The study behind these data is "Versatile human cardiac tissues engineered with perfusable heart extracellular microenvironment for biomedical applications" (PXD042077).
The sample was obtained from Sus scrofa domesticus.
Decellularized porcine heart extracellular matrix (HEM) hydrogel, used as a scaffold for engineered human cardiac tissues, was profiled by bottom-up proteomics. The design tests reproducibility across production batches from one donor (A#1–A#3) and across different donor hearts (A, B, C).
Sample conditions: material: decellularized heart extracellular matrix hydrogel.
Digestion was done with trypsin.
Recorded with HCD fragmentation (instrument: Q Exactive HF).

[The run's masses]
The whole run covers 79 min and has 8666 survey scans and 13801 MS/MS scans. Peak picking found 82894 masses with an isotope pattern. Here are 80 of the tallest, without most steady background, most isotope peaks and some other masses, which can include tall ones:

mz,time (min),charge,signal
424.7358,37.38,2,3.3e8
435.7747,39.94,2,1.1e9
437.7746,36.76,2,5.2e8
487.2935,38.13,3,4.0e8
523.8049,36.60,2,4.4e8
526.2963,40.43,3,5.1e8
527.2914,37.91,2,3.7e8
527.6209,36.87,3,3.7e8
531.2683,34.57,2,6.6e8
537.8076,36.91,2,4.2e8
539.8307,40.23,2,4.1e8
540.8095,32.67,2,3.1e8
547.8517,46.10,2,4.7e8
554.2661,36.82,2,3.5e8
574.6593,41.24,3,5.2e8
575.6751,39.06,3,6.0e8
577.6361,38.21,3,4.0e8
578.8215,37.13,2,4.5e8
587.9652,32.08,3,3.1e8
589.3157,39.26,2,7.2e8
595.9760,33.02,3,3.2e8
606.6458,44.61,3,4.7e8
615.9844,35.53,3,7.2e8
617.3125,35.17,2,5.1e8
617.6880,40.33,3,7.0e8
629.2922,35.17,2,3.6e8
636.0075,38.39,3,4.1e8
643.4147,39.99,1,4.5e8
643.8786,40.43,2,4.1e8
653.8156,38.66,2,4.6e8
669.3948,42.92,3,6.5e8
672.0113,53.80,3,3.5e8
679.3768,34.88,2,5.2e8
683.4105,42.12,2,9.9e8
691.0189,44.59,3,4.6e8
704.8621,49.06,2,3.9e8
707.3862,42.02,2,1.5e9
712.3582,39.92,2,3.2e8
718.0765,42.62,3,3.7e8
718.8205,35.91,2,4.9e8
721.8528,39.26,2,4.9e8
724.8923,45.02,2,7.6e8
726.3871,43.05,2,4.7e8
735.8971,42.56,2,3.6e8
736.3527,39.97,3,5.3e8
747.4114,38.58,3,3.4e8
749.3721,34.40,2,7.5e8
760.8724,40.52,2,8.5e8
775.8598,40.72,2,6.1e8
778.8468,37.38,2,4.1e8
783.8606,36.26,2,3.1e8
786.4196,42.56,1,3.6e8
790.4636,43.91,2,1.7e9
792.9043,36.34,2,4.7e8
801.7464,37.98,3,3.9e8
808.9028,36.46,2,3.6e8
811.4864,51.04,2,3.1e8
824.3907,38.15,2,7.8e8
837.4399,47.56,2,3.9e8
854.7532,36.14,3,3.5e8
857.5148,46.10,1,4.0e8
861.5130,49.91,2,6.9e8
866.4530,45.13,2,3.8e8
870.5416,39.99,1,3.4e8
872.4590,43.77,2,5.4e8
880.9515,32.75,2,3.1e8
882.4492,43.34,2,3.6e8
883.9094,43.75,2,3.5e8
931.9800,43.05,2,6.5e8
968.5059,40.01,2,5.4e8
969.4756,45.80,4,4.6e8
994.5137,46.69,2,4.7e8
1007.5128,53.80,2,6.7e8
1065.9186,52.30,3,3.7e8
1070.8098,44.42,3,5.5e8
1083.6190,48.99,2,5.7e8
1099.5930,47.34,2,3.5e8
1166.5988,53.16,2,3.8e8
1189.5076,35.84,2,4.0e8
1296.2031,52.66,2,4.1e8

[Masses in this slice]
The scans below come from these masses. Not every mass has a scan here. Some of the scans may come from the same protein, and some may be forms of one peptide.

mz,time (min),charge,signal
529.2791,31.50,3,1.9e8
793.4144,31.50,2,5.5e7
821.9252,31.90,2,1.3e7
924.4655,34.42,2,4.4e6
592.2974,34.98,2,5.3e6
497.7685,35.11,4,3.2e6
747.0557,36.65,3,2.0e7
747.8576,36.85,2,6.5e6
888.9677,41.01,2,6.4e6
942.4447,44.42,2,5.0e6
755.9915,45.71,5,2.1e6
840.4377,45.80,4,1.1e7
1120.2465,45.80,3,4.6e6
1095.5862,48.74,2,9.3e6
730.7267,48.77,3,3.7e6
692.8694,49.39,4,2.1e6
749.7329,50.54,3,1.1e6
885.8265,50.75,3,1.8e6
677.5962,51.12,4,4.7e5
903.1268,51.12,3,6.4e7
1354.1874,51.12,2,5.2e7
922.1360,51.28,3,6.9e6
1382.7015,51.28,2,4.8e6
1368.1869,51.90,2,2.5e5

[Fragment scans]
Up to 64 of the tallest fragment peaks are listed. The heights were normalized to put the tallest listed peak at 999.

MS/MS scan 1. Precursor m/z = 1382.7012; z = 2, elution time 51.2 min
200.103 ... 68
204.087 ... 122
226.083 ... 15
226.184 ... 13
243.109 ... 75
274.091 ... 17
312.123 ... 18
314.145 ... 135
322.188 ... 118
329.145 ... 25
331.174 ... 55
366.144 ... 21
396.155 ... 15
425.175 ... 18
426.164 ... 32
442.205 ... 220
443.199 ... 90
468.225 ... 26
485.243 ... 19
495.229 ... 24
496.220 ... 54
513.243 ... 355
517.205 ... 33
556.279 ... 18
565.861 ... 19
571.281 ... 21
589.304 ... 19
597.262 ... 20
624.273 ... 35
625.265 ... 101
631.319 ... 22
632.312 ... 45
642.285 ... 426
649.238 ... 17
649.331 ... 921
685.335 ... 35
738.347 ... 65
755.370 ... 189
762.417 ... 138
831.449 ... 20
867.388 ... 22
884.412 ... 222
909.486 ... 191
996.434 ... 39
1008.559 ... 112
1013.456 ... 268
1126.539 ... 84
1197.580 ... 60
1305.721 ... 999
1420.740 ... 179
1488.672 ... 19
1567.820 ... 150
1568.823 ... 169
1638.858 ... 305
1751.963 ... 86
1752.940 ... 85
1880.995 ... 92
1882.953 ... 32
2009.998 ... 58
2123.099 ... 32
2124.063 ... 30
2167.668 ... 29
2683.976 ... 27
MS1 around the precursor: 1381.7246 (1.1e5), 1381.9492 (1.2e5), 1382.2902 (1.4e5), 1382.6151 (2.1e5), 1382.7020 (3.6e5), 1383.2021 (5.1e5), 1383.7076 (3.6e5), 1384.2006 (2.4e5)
Best match: [Carbamidomethyl]-AANQAELEEIAFDPSLVFIPTEFR
Reliability: 75%
Peaks accounted for: 200.103 (b2) | 243.109 (int. NQ) | 314.145 (b3) | 322.188 (y2) | 329.145 (int. QAE) | 425.175 (b4-NH3) | 442.205 (b4) | 495.229 (b5-H2O) | 496.220 (b5-NH3) | 513.243 (b5) | 624.273 (b6-H2O) | 625.265 (b6-NH3) | 631.319 (y5-H2O) | 642.285 (b6) | 649.331 (y5) | 738.347 (b7-NH3) | 755.370 (b7) | 762.417 (y6) | 867.388 (b8-NH3) | 884.412 (b8) | 909.486 (y7) | 996.434 (b9-NH3) | 1008.559 (y8) | 1013.456 (b9) | 1126.539 (b10) | 1197.580 (b11) | 1305.721 (y11) | 1420.740 (y12) | 1567.820 (y13) | 1568.823 (y13 isotope) | 1638.858 (y14) | 1880.995 (y16) | 2123.099 (y18)

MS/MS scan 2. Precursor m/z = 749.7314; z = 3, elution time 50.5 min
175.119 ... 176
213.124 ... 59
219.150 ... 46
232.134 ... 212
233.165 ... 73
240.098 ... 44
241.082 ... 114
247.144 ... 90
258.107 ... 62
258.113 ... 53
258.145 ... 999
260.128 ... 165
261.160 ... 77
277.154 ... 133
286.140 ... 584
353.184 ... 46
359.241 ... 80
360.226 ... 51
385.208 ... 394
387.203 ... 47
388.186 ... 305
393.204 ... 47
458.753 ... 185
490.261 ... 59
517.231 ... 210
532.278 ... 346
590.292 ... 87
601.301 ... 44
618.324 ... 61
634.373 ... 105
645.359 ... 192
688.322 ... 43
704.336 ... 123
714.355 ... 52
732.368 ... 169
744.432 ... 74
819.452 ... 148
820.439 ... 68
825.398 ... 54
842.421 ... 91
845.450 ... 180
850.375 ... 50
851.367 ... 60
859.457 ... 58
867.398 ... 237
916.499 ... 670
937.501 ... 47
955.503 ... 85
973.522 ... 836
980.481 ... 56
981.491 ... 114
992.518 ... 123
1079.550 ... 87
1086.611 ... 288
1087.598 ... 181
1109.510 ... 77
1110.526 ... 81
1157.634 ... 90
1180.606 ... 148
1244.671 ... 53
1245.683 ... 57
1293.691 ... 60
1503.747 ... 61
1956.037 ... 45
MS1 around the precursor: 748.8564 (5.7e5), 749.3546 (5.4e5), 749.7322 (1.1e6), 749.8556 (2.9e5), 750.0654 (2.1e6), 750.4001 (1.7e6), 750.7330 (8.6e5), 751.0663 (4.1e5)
Best match: [Carbamidomethyl]-DIVFLVDGSSALGPANFQAIR
Reliability: 70%
Peaks accounted for: 175.119 (y1) | 219.150 (int. VF-CO) | 233.165 (int. FL-CO) | 247.144 (int. VF) | 258.145 (a2) | 261.160 (int. FL) | 286.140 (b2) | 359.241 (y3) | 360.226 (int. IVF) | 385.208 (b3) | 458.753 (y8++) | 532.278 (b4) | 634.373 (y5) | 645.359 (b5) | 744.432 (b6) | 819.452 (y7) | 859.457 (b7) | 916.499 (y8) | 973.522 (y9) | 1086.611 (y10) | 1157.634 (y11) | 1244.671 (y12) | 1245.683 (y12 isotope) | 1503.747 (y15)

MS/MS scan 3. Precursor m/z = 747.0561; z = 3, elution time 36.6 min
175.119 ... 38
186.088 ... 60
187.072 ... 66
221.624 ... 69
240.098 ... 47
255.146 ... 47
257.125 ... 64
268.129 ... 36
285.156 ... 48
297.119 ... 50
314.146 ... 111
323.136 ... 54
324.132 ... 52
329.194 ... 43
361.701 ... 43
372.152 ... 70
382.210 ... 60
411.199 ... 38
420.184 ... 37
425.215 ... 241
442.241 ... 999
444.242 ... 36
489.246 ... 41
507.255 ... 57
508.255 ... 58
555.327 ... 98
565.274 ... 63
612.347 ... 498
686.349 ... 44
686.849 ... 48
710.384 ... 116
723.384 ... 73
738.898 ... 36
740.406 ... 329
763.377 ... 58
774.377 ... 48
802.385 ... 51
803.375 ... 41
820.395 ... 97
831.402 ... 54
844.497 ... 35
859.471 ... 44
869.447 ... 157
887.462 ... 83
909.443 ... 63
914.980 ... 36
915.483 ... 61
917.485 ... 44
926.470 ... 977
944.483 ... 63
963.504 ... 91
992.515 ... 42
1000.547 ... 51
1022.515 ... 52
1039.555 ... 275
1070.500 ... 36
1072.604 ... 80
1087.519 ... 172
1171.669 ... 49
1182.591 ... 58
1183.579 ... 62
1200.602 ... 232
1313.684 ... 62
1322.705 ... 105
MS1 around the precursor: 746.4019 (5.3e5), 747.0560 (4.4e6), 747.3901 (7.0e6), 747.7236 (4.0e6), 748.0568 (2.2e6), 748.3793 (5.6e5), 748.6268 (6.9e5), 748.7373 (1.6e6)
Best match: GAQGPPGPTGPP[Oxidation]GLIGEQGIP[Oxidation]GPR
Reliability: 70%
Peaks accounted for: 175.119 (y1) | 186.088 (int. QG) | 187.072 (int. GE) | 221.624 (y4++) | 240.098 (b3-NH3) | 255.146 (y2-NH3) | 257.125 (b3) | 268.129 (int. GPP[Oxidation]) | 297.119 (b4-NH3) | 314.146 (b4) | 329.194 (y3) | 372.152 (int. GEQG) | 411.199 (b5) | 425.215 (y4-NH3) | 442.241 (y4) | 507.255 (int. PPGPTG) | 508.255 (b6) | 555.327 (y5) | 565.274 (b7) | 612.347 (y6) | 710.384 (y14++) | 723.384 (y7-NH3) | 738.898 (y15++) | 740.406 (y7) | 763.377 (b9) | 802.385 (b10-H2O) | 803.375 (b10-NH3) | 820.395 (b10) | 869.447 (y8) | 909.443 (y9-NH3) | 914.980 (y19++) | 915.483 (y19++ isotope) | 926.470 (y9) | 963.504 (y20++) | 1039.555 (y10) | 1070.500 (b13-NH3) | 1087.519 (b13) | 1182.591 (b14-H2O) | 1183.579 (b14-NH3) | 1200.602 (b14) | 1313.684 (b15) | 1322.705 (y13)

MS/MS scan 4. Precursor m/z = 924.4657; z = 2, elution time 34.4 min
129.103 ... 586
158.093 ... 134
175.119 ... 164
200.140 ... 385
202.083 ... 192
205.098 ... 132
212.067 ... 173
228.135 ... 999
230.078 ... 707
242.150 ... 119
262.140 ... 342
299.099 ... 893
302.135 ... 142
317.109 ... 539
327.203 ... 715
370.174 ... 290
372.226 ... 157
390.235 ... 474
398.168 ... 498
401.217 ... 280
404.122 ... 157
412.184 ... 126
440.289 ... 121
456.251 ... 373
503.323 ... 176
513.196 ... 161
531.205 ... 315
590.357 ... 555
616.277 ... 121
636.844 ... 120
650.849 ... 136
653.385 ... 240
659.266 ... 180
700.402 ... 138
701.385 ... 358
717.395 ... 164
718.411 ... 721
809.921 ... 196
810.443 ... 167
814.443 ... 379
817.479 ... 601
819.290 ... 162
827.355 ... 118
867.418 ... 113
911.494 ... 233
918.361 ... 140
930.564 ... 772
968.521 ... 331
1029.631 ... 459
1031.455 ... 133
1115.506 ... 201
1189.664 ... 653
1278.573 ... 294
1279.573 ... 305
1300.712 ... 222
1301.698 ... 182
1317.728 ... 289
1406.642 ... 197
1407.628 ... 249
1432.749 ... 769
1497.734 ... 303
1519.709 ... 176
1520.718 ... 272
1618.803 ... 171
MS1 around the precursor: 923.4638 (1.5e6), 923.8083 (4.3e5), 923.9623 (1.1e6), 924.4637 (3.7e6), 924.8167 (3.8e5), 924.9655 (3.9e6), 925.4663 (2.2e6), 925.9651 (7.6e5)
Best match: [Carbamidomethyl]-GDSVDQC[Carbamidomethyl]VLVQSIKDK
Reliability: 65%
Peaks accounted for: 129.103 (y1-H2O) | 200.140 (int. VQ-CO) | 202.083 (a2) | 212.067 (b2-H2O) | 228.135 (int. VQ) | 230.078 (b2) | 262.140 (y2) | 299.099 (b3-H2O) | 302.135 (int. DSV) | 317.109 (b3) | 372.226 (y3-H2O) | 390.235 (y3) | 398.168 (b4-H2O) | 404.122 (int. DQC[Carbamidomethyl]) | 440.289 (int. VLVQ) | 503.323 (y4) | 513.196 (b5-H2O) | 531.205 (b5) | 590.357 (y5) | 650.849 (y11-NH3++) | 659.266 (b6) | 700.402 (y6-H2O) | 701.385 (y6-NH3) | 718.411 (y6) | 809.921 (y14++) | 817.479 (y7) | 819.290 (b7) | 918.361 (b8) | 930.564 (y8) | 1029.631 (y9) | 1031.455 (b9) | 1189.664 (y10) | 1317.728 (y11) | 1432.749 (y12)

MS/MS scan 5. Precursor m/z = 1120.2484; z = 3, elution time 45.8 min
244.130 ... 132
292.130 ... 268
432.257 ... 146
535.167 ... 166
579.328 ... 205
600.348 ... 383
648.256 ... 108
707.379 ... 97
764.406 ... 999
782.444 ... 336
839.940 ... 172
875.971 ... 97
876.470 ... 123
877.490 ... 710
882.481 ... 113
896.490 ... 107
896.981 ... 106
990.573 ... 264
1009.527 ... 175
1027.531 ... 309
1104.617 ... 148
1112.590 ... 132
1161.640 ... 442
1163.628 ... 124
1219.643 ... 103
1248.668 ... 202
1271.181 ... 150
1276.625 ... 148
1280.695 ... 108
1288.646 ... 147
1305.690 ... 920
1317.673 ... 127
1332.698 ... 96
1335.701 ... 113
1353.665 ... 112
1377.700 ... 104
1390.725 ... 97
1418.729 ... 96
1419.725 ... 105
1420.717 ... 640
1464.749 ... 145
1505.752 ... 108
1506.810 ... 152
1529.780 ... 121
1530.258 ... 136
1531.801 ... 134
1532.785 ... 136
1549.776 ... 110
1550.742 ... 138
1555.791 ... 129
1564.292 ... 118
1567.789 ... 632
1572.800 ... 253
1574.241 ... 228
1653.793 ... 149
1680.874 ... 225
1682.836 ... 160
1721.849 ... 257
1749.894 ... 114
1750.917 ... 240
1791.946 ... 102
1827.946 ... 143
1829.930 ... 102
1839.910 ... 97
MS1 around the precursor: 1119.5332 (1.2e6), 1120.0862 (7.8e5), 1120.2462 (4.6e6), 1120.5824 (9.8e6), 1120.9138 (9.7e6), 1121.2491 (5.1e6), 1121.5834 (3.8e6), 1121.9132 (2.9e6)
Best match: TLSGTTEESKRDILFLFDGSGNLLGQFSAVR
Reliability: 99%
Peaks accounted for: 432.257 (y4) | 579.328 (y5) | 707.379 (y6) | 764.406 (y7) | 839.940 (b15++) | 877.490 (y8) | 896.490 (b16++) | 990.573 (y9) | 1027.531 (b18++) | 1104.617 (y10) | 1161.640 (y11) | 1248.668 (y12) | 1305.690 (y13) | 1317.673 (b25-H2O++) | 1390.725 (b26++) | 1418.729 (b13) | 1419.725 (b13 isotope) | 1420.717 (y14) | 1531.801 (b14) | 1549.776 (y15-H2O) | 1550.742 (y15-NH3) | 1564.292 (y29-NH3++) | 1567.789 (y15) | 1572.800 (y29++) | 1680.874 (y16) | 1791.946 (b16) | 1827.946 (y17)

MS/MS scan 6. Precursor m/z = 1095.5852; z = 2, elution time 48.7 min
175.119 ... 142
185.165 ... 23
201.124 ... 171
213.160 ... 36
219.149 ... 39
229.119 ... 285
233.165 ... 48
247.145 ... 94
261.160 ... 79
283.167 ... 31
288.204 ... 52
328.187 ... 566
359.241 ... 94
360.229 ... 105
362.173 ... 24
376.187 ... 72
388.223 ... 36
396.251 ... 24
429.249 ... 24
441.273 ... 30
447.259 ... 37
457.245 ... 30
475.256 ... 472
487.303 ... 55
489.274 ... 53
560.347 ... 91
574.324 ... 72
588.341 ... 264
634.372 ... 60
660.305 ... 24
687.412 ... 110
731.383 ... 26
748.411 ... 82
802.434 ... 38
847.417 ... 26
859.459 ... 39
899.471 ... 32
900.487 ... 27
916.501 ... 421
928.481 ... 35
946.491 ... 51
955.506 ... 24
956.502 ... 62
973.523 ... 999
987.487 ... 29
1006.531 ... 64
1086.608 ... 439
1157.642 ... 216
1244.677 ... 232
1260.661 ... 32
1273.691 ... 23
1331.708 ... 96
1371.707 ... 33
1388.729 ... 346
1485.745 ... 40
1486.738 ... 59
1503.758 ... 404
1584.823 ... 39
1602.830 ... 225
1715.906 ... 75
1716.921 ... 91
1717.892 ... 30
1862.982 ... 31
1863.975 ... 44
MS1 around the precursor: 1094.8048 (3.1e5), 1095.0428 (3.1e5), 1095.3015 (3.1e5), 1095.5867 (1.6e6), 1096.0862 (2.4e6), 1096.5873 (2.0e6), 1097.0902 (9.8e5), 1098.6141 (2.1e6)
Best match: DIVFLVDGSSALGPANFQAIR
Reliability: 99%
Peaks accounted for: 175.119 (y1) | 185.165 (int. IV-CO) | 201.124 (a2) | 213.160 (int. IV) | 219.149 (int. VF-CO) | 229.119 (b2) | 233.165 (int. FL-CO) | 247.145 (int. VF) | 261.160 (int. FL) | 288.204 (y2) | 328.187 (b3) | 359.241 (y3) | 360.229 (int. IVF) | 447.259 (a4) | 457.245 (b4-H2O) | 475.256 (b4) | 487.303 (y4) | 560.347 (a5) | 588.341 (b5) | 634.372 (y5) | 687.412 (b6) | 731.383 (y6-NH3) | 748.411 (y6) | 802.434 (b7) | 859.459 (b8) | 899.471 (y8-NH3) | 916.501 (y8) | 928.481 (b9-H2O) | 946.491 (b9) | 956.502 (y9-NH3) | 973.523 (y9) | 1086.608 (y10) | 1157.642 (y11) | 1244.677 (y12) | 1331.708 (y13) | 1371.707 (b14) | 1388.729 (y14) | 1485.745 (y15-H2O) | 1486.738 (y15-NH3) | 1503.758 (y15) | 1584.823 (y16-H2O) | 1602.830 (y16) | 1715.906 (y17) | 1716.921 (y17 isotope) | 1862.982 (y18) | 1863.975 (y18 isotope)

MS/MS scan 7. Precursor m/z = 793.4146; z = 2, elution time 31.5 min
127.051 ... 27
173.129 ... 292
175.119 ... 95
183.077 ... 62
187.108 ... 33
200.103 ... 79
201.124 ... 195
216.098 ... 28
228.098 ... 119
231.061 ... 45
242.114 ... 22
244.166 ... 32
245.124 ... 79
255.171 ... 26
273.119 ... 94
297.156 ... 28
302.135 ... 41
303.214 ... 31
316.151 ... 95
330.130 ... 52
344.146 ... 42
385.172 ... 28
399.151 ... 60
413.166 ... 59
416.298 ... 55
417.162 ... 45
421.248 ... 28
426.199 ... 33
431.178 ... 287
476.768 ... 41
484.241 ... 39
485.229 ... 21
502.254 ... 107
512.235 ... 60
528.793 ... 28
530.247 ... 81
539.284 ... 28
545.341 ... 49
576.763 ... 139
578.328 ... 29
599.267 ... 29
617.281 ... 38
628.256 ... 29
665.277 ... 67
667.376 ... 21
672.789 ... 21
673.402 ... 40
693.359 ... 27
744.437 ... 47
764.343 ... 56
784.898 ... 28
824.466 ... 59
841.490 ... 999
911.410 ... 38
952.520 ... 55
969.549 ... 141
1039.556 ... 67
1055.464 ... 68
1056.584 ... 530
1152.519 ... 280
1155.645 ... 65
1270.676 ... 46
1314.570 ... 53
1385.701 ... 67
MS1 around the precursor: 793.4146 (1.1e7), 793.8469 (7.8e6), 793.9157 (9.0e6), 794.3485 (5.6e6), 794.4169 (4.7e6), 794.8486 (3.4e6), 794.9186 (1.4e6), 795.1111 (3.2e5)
Best match: SLDDVSQPAQELKR
Reliability: 99%
Peaks accounted for: 173.129 (a2) | 175.119 (y1) | 187.108 (int. VS) | 200.103 (int. AQ) | 201.124 (b2) | 216.098 (int. SQ) | 231.061 (int. DD) | 297.156 (int. QPA) | 302.135 (int. DVS) | 303.214 (y2) | 316.151 (b3) | 330.130 (int. DDV) | 344.146 (int. LDD) | 413.166 (b4-H2O) | 416.298 (y3) | 417.162 (int. DDVS) | 421.248 (y7++) | 426.199 (int. PAQE) | 431.178 (b4) | 476.768 (y8-NH3++) | 502.254 (a5) | 512.235 (b5-H2O) | 528.793 (y9++) | 530.247 (b5) | 539.284 (int. PAQEL) | 545.341 (y4) | 578.328 (y10++) | 599.267 (b6-H2O) | 617.281 (b6) | 667.376 (int. PAQELK) | 673.402 (y5) | 693.359 (y12++) | 744.437 (y6) | 784.898 (precursor-NH3++) | 824.466 (y7-NH3) | 841.490 (y7) | 952.520 (y8-NH3) | 969.549 (y8) | 1039.556 (y9-NH3) | 1056.584 (y9) | 1152.519 (b11-H2O) | 1155.645 (y10) | 1270.676 (y11) | 1385.701 (y12)

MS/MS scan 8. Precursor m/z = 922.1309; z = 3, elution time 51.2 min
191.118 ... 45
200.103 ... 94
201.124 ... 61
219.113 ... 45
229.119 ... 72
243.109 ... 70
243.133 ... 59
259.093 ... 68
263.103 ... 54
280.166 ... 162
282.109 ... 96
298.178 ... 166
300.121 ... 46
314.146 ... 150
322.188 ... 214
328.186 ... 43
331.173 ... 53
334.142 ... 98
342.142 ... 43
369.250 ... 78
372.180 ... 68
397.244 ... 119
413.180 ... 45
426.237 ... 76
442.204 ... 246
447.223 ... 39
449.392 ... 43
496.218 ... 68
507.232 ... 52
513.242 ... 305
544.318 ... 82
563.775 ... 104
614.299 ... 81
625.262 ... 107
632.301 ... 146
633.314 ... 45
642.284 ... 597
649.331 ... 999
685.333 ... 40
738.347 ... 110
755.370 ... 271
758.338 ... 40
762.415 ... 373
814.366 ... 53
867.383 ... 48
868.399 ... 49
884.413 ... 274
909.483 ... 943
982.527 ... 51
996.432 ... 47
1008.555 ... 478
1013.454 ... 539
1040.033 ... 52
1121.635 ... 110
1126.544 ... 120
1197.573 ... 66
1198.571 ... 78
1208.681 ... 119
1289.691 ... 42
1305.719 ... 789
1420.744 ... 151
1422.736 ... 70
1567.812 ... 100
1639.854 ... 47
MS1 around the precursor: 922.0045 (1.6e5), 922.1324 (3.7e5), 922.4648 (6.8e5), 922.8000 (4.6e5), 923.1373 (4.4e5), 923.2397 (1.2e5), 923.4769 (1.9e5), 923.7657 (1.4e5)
Best match: [Carbamidomethyl]-AANQAELEEIAFDPSLVFIPTEFR
Reliability: 65%
Peaks accounted for: 191.118 (int. AF-CO) | 200.103 (b2) | 201.124 (int. SL) | 219.113 (int. AF) | 243.109 (int. NQ) | 243.133 (int. EL) | 259.093 (int. EE) | 263.103 (int. FD) | 280.166 (int. PSL-H2O) | 282.109 (int. DPS-H2O) | 298.178 (int. PSL) | 300.121 (int. DPS) | 314.146 (b3) | 322.188 (y2) | 334.142 (int. AFD) | 372.180 (int. ELE) | 397.244 (int. PSLV) | 442.204 (b4) | 447.223 (int. IAFD) | 496.218 (b5-NH3) | 513.242 (b5) | 625.262 (b6-NH3) | 632.301 (y5-NH3) | 642.284 (b6) | 649.331 (y5) | 738.347 (b7-NH3) | 755.370 (b7) | 762.415 (y6) | 867.383 (b8-NH3) | 884.413 (b8) | 909.483 (y7) | 996.432 (b9-NH3) | 1008.555 (y8) | 1013.454 (b9) | 1121.635 (y9) | 1126.544 (b10) | 1197.573 (b11) | 1198.571 (b11 isotope) | 1305.719 (y11) | 1420.744 (y12) | 1567.812 (y13)

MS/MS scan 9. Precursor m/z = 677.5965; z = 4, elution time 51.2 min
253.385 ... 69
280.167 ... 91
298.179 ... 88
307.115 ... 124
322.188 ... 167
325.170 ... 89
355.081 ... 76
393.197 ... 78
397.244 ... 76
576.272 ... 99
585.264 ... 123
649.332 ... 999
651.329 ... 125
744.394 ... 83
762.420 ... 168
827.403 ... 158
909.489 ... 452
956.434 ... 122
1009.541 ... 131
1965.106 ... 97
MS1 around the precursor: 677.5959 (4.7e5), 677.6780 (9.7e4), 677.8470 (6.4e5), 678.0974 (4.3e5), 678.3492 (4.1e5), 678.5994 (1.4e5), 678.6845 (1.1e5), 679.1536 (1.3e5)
Best match: AANQAELEEIAFDPSLVFIPTEFR
Reliability: 90%
Peaks accounted for: 280.167 (int. PSL-H2O) | 298.179 (int. PSL) | 322.188 (y2) | 325.170 (y5++) | 397.244 (int. PSLV) | 585.264 (b6) | 649.332 (y5) | 762.420 (y6) | 909.489 (y7) | 956.434 (b9)

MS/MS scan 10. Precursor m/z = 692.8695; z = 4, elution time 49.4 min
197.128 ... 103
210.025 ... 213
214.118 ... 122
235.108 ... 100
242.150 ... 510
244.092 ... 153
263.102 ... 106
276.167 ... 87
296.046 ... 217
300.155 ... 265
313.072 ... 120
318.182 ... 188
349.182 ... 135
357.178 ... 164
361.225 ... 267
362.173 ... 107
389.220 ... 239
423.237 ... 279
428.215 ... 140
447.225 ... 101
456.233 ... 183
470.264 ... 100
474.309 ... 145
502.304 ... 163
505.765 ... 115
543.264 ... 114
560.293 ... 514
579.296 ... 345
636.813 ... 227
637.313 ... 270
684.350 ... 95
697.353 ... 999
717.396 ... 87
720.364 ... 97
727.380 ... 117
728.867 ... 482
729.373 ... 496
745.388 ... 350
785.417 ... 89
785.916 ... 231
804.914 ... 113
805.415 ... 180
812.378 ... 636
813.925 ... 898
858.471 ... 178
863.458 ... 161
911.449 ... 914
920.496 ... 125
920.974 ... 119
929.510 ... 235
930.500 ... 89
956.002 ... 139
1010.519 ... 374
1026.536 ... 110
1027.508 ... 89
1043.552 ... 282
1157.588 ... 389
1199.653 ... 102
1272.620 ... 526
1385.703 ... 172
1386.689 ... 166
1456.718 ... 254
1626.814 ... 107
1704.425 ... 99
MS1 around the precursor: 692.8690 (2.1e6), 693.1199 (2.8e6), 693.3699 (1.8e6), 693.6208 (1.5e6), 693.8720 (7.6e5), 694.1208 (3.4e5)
Best match: ALGFLGGELANVGLALDFVVDHHFTR
Reliability: 99%
Peaks accounted for: 214.118 (int. NV) | 235.108 (int. DF-CO) | 242.150 (b3) | 244.092 (int. GGE) | 263.102 (int. DF) | 276.167 (y2) | 300.155 (int. GEL) | 318.182 (int. LGF) | 349.182 (y5++) | 357.178 (int. LGGE) | 361.225 (a4) | 362.173 (int. DFV) | 389.220 (b4) | 423.237 (y3) | 428.215 (int. ELAN) | 447.225 (y7-H2O++) | 456.233 (y7++) | 474.309 (a5) | 502.304 (b5) | 505.765 (y8++) | 543.264 (y4-NH3) | 560.293 (y4) | 579.296 (y9++) | 636.813 (y10++) | 637.313 (y10++ isotope) | 684.350 (y11-H2O++) | 697.353 (y5) | 717.396 (a8) | 720.364 (y12-NH3++) | 727.380 (b8-H2O) | 728.867 (y12++) | 729.373 (y12++ isotope) | 745.388 (b8) | 785.417 (y13++) | 804.914 (y14-H2O++) | 805.415 (y14-NH3++) | 812.378 (y6) | 813.925 (y14++) | 858.471 (b9) | 863.458 (y15++) | 911.449 (y7) | 920.496 (y16++) | 929.510 (b10) | 956.002 (y17++) | 1010.519 (y8) | 1026.536 (b11-NH3) | 1043.552 (b11) | 1157.588 (y9) | 1199.653 (b13) | 1272.620 (y10) | 1385.703 (y11) | 1456.718 (y12) | 1626.814 (y14)

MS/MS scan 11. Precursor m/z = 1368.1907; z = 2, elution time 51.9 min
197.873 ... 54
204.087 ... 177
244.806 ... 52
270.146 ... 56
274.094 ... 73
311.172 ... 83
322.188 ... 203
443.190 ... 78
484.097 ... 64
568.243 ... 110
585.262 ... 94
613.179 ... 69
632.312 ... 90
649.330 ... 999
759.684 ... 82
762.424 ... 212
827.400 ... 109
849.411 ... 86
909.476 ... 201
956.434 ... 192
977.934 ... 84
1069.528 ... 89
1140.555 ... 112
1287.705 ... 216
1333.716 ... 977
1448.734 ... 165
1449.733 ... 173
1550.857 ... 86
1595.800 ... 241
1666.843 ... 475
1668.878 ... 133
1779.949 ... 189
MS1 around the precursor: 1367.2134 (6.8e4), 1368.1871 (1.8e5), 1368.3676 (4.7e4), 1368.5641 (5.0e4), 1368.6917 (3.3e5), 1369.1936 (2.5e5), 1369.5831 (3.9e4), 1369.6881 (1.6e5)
Best match: AANQAELEEIAFDPS[Formyl]LVFIPTEFR
Reliability: 35%
Peaks accounted for: 322.188 (y2) | 443.190 (int. NQAE) | 568.243 (b6-NH3) | 585.262 (b6) | 632.312 (y5-NH3) | 649.330 (y5) | 762.424 (y6) | 827.400 (b8) | 909.476 (y7) | 956.434 (b9) | 1069.528 (b10) | 1140.555 (b11) | 1333.716 (y11) | 1448.734 (y12) | 1449.733 (y12 isotope) | 1595.800 (y13) | 1666.843 (y14) | 1779.949 (y15)

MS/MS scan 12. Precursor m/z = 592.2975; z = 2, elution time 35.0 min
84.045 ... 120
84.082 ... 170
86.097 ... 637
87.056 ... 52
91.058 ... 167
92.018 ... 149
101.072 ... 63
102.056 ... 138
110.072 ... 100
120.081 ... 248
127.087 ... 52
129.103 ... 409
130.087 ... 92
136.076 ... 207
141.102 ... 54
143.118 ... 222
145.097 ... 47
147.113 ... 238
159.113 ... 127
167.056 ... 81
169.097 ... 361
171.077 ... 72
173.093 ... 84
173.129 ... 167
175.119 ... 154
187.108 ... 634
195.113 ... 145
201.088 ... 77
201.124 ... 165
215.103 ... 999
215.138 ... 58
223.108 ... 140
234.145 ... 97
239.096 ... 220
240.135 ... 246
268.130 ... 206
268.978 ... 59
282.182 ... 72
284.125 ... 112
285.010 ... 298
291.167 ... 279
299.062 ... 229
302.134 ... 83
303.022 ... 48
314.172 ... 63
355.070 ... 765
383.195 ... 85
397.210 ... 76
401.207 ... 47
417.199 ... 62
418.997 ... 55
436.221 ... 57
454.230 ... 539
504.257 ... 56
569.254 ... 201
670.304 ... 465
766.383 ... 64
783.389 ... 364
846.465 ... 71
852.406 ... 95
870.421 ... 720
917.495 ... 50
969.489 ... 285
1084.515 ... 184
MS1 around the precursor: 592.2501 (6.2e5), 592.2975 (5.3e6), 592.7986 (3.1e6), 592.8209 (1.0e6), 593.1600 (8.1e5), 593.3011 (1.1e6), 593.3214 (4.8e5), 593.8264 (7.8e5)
Best match: VDVSLTDYGSK
Reliability: 99%
Peaks accounted for: 84.082 (immonium K-NH3) | 86.097 (immonium L/I) | 129.103 (y1-H2O) | 130.087 (y1-NH3) | 136.076 (immonium Y) | 147.113 (y1) | 173.129 (int. SL-CO) | 187.108 (a2) | 201.124 (int. SL) | 215.103 (b2) | 215.138 (int. LT) | 234.145 (y2) | 284.125 (int. DVS-H2O) | 291.167 (y3) | 302.134 (int. DVS) | 314.172 (b3) | 383.195 (b4-H2O) | 401.207 (b4) | 417.199 (int. SLTD) | 436.221 (y4-H2O) | 454.230 (y4) | 569.254 (y5) | 670.304 (y6) | 783.389 (y7) | 852.406 (y8-H2O) | 870.421 (y8) | 969.489 (y9) | 1084.515 (y10)

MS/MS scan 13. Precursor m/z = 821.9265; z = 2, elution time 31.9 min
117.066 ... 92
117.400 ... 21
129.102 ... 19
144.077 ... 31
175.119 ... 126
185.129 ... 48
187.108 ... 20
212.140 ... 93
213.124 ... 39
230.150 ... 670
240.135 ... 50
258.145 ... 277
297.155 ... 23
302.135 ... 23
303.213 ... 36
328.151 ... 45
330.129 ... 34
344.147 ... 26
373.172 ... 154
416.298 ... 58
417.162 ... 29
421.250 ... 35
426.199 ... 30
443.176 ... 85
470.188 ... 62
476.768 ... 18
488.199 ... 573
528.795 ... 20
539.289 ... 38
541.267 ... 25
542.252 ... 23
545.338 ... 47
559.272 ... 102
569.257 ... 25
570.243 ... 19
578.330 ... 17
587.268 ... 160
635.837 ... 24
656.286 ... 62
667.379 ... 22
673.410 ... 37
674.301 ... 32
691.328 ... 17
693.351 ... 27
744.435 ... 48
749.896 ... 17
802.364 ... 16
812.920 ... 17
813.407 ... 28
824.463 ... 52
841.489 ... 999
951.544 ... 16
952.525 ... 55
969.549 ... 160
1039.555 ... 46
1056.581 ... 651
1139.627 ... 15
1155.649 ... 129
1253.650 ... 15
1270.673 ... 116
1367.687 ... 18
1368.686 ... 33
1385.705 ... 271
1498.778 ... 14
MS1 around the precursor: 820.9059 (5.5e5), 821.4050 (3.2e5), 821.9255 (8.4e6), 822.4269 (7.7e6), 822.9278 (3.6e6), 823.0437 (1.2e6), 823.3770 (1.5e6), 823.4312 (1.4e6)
Against scan 7, the neutral mass is about 57.02 Da heavier. Recurring here: that scan's y8, y9, y9++, y10, y10++, y11, y12 and y12++. Moved by the same mass: that scan's b2 to 258.145, b3 to 373.172, b4 to 488.199, b5 to 587.268, b6 to 674.301.
Best match: [Carbamidomethyl]-SLDDVSQPAQELKR
Reliability: 75%
Peaks accounted for: 117.066 (a1) | 175.119 (y1) | 187.108 (int. VS) | 230.150 (a2) | 240.135 (b2-H2O) | 258.145 (b2) | 297.155 (int. QPA) | 302.135 (int. DVS) | 303.213 (y2) | 330.129 (int. DDV) | 344.147 (int. LDD) | 373.172 (b3) | 416.298 (y3) | 417.162 (int. DDVS) | 421.250 (y7++) | 426.199 (int. PAQE) | 470.188 (b4-H2O) | 476.768 (y8-NH3++) | 488.199 (b4) | 528.795 (y9++) | 545.338 (y4) | 559.272 (a5) | 569.257 (b5-H2O) | 578.330 (y10++) | 587.268 (b5) | 635.837 (y11++) | 656.286 (b6-H2O) | 667.379 (int. PAQELK) | 674.301 (b6) | 693.351 (y12++) | 744.435 (y6) | 749.896 (y13++) | 802.364 (b7) | 812.920 (precursor-H2O++) | 813.407 (precursor-NH3++) | 824.463 (y7-NH3) | 841.489 (y7) | 951.544 (y8-H2O) | 952.525 (y8-NH3) | 969.549 (y8) | 1039.555 (y9-NH3) | 1056.581 (y9) | 1155.649 (y10) | 1253.650 (y11-NH3) | 1270.673 (y11) | 1367.687 (y12-H2O) | 1368.686 (y12-NH3) | 1385.705 (y12) | 1498.778 (y13)

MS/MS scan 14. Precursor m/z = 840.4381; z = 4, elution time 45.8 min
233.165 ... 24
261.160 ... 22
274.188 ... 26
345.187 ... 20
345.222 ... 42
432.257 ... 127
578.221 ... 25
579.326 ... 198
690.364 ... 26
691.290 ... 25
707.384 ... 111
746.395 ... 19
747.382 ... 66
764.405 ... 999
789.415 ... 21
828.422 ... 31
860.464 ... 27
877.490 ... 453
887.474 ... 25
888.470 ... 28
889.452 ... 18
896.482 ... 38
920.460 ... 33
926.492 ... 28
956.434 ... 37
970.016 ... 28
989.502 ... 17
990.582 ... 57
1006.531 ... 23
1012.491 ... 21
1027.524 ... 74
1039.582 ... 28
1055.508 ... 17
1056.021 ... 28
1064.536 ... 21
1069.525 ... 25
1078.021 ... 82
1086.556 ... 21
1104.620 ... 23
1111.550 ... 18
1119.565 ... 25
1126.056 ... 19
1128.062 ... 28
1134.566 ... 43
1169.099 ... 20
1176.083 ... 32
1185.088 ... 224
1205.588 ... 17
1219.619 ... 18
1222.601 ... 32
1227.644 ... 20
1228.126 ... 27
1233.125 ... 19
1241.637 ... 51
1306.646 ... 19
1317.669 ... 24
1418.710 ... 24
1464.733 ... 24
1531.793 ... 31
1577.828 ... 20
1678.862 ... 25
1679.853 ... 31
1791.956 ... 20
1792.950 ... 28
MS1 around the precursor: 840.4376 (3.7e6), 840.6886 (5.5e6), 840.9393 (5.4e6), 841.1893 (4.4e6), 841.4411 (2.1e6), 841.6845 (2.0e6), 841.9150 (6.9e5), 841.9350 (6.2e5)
The same neutral mass as scan 5, at another charge and at about the same time. The peaks in common include scan 5's b18++, y4, y5, y6, y7, y8, y9 and y10.
Best match: TLSGTTEESKRDILFLFDGSGNLLGQFSAVR
Reliability: 99%
Peaks accounted for: 233.165 (int. LF-CO) | 261.160 (int. LF) | 274.188 (y2) | 345.187 (y6-H2O++) | 345.222 (y3) | 432.257 (y4) | 579.326 (y5) | 690.364 (y6-NH3) | 707.384 (y6) | 746.395 (y7-H2O) | 747.382 (y7-NH3) | 764.405 (y7) | 860.464 (y8-NH3) | 877.490 (y8) | 887.474 (b16-H2O++) | 896.482 (b16++) | 970.016 (b17++) | 990.582 (y9) | 1027.524 (b18++) | 1086.556 (y30+++) | 1104.620 (y10) | 1119.565 (b21-NH3++) | 1128.062 (b21++) | 1176.083 (b22-H2O++) | 1185.088 (b22++) | 1233.125 (b23-NH3++) | 1241.637 (b23++) | 1317.669 (b25-H2O++) | 1418.710 (b13) | 1531.793 (b14) | 1678.862 (b15) | 1679.853 (b15 isotope) | 1791.956 (b16) | 1792.950 (b16 isotope)

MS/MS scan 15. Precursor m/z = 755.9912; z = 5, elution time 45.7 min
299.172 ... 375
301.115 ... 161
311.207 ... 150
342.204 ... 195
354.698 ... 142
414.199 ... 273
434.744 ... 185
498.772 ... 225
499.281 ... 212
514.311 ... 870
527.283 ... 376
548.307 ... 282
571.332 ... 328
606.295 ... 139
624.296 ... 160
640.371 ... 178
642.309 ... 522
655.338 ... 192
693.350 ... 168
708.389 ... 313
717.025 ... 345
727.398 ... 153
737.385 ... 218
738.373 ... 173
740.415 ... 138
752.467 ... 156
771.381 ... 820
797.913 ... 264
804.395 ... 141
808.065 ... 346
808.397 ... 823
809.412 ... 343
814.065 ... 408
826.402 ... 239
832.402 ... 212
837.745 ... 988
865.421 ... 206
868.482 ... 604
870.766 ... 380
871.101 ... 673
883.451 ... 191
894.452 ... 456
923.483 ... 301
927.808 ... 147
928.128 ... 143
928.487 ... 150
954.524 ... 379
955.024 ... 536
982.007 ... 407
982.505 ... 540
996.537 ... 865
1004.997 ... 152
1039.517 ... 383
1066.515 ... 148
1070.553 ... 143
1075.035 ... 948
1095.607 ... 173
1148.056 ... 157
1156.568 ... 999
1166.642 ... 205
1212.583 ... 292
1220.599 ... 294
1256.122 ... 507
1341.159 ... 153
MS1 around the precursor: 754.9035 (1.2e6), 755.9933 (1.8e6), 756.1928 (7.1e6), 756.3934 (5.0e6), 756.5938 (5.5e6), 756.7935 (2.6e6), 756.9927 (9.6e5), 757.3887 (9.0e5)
Best match: LDIGQDLIQVAVAQYADTVRPEFYFNTH[Carbamidomethyl]PNKR
Reliability: 65%
Other possibilities: LDIGQDLIQVAVAQYADTVRPEFYFNTHPNK[Carbamidomethyl]R [5%]
Peaks accounted for (top candidate): 299.172 (int. IGQ) | 301.115 (int. GQD) | 342.204 (b3) | 354.698 (y5++) | 414.199 (int. DIGQ) | 514.311 (y4) | 527.283 (b5) | 624.296 (b6-H2O) | 642.309 (b6) | 693.350 (y16+++) | 708.389 (y5) | 717.025 (y17+++) | 737.385 (b7-H2O) | 738.373 (b7-NH3) | 771.381 (y18+++) | 814.065 (y19+++) | 837.745 (y20+++) | 868.482 (b8) | 870.766 (y21+++) | 871.101 (y21+++ isotope) | 894.452 (y22+++) | 923.483 (y7) | 982.007 (y15++) | 982.505 (y15++ isotope) | 996.537 (b9) | 1039.517 (y16++) | 1066.515 (y17-NH3++) | 1070.553 (y8) | 1075.035 (y17++) | 1095.607 (b10) | 1148.056 (y18-NH3++) | 1156.568 (y18++) | 1166.642 (b11) | 1220.599 (y19++) | 1256.122 (y20++) | 1341.159 (y22++)

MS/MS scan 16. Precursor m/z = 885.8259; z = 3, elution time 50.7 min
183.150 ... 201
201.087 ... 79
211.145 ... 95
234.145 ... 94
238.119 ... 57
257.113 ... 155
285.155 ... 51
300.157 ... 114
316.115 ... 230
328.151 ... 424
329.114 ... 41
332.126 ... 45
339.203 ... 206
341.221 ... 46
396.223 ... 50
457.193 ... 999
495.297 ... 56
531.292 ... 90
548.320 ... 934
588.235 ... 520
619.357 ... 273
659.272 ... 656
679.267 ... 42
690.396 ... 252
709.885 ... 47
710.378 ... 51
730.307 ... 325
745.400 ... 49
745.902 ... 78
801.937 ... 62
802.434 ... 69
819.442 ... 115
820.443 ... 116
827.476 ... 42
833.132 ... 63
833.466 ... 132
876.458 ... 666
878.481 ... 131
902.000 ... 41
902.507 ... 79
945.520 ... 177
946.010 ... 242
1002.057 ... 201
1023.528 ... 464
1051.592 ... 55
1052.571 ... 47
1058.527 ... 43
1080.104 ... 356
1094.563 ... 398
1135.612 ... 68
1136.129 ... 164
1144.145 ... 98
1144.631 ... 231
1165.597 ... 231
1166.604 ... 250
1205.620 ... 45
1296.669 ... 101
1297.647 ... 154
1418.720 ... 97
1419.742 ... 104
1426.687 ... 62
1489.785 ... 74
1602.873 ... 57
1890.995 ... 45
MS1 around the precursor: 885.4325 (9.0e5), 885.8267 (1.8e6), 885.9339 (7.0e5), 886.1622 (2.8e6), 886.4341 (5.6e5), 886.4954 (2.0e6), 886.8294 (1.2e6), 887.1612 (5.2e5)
Best match: ASPLQGVLSSLLAPLRTLSGTTEESK
Reliability: 90%
Peaks accounted for: 234.145 (y2) | 238.119 (b3-H2O) | 709.885 (y13++) | 745.400 (y14++) | 745.902 (y14++ isotope) | 801.937 (y15++) | 802.434 (y15++ isotope) | 833.132 (y24+++) | 833.466 (y24+++ isotope) | 902.000 (y17++) | 902.507 (y17++ isotope) | 945.520 (y18++) | 1002.057 (y19++) | 1051.592 (y20++) | 1080.104 (y21++) | 1135.612 (y22-NH3++) | 1144.145 (y22++) | 1489.785 (y14) | 1602.873 (y15)

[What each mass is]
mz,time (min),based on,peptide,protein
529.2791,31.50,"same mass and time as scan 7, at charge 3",SLDDVSQPAQELKR,a variant or close relative of COL6A3
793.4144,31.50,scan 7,SLDDVSQPAQELKR,a variant or close relative of COL6A3
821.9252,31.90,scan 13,[Carbamidomethyl]-SLDDVSQPAQELKR (uncertain),"a variant or close relative of COL6A3, if the peptide is right"
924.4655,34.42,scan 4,[Carbamidomethyl]-GDSVDQC[Carbamidomethyl]VLVQSIKDK (uncertain),"a variant or close relative of COL6A3, if the peptide is right"
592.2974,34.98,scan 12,VDVSLTDYGSK,a variant or close relative of COL6A3
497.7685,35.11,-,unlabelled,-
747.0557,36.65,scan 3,GAQGPPGPTGPP[Oxidation]GLIGEQGIP[Oxidation]GPR (uncertain),"a variant or close relative of COL6A3, if the peptide is right"
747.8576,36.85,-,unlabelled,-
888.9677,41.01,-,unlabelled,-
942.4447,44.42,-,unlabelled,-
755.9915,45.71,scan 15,LDIGQDLIQVAVAQYADTVRPEFYFNTH[Carbamidomethyl]PNKR (uncertain),"COL6A3, if the peptide is right"
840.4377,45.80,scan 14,TLSGTTEESKRDILFLFDGSGNLLGQFSAVR,a variant or close relative of COL6A3
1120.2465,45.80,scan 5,TLSGTTEESKRDILFLFDGSGNLLGQFSAVR,a variant or close relative of COL6A3
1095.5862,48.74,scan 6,DIVFLVDGSSALGPANFQAIR,COL6A3
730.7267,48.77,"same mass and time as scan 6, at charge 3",DIVFLVDGSSALGPANFQAIR,COL6A3
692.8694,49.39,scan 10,ALGFLGGELANVGLALDFVVDHHFTR,COL6A3
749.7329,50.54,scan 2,[Carbamidomethyl]-DIVFLVDGSSALGPANFQAIR (uncertain),"COL6A3, if the peptide is right"
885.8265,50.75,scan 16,ASPLQGVLSSLLAPLRTLSGTTEESK,a variant or close relative of COL6A3
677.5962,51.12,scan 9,AANQAELEEIAFDPSLVFIPTEFR,a variant or close relative of COL6A3
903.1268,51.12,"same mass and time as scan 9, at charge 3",AANQAELEEIAFDPSLVFIPTEFR,a variant or close relative of COL6A3
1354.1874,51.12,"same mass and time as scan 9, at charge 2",AANQAELEEIAFDPSLVFIPTEFR,a variant or close relative of COL6A3
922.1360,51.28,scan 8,[Carbamidomethyl]-AANQAELEEIAFDPSLVFIPTEFR (uncertain),"a variant or close relative of COL6A3, if the peptide is right"
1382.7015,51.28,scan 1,[Carbamidomethyl]-AANQAELEEIAFDPSLVFIPTEFR (uncertain),"a variant or close relative of COL6A3, if the peptide is right"
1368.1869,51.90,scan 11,AANQAELEEIAFDPS[Formyl]LVFIPTEFR (only a guess),"a variant or close relative of COL6A3, if the peptide is right"

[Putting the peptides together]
- Scans 5, 6, 7, 9, 10, 12, 14 and 16: 7 peptides of Collagen alpha-3(VI) chain (COL6A3, A0A8D0XST9) or of its close relatives. Scans 1, 2, 3, 4, 8, 11, 13 and 15 may belong here too.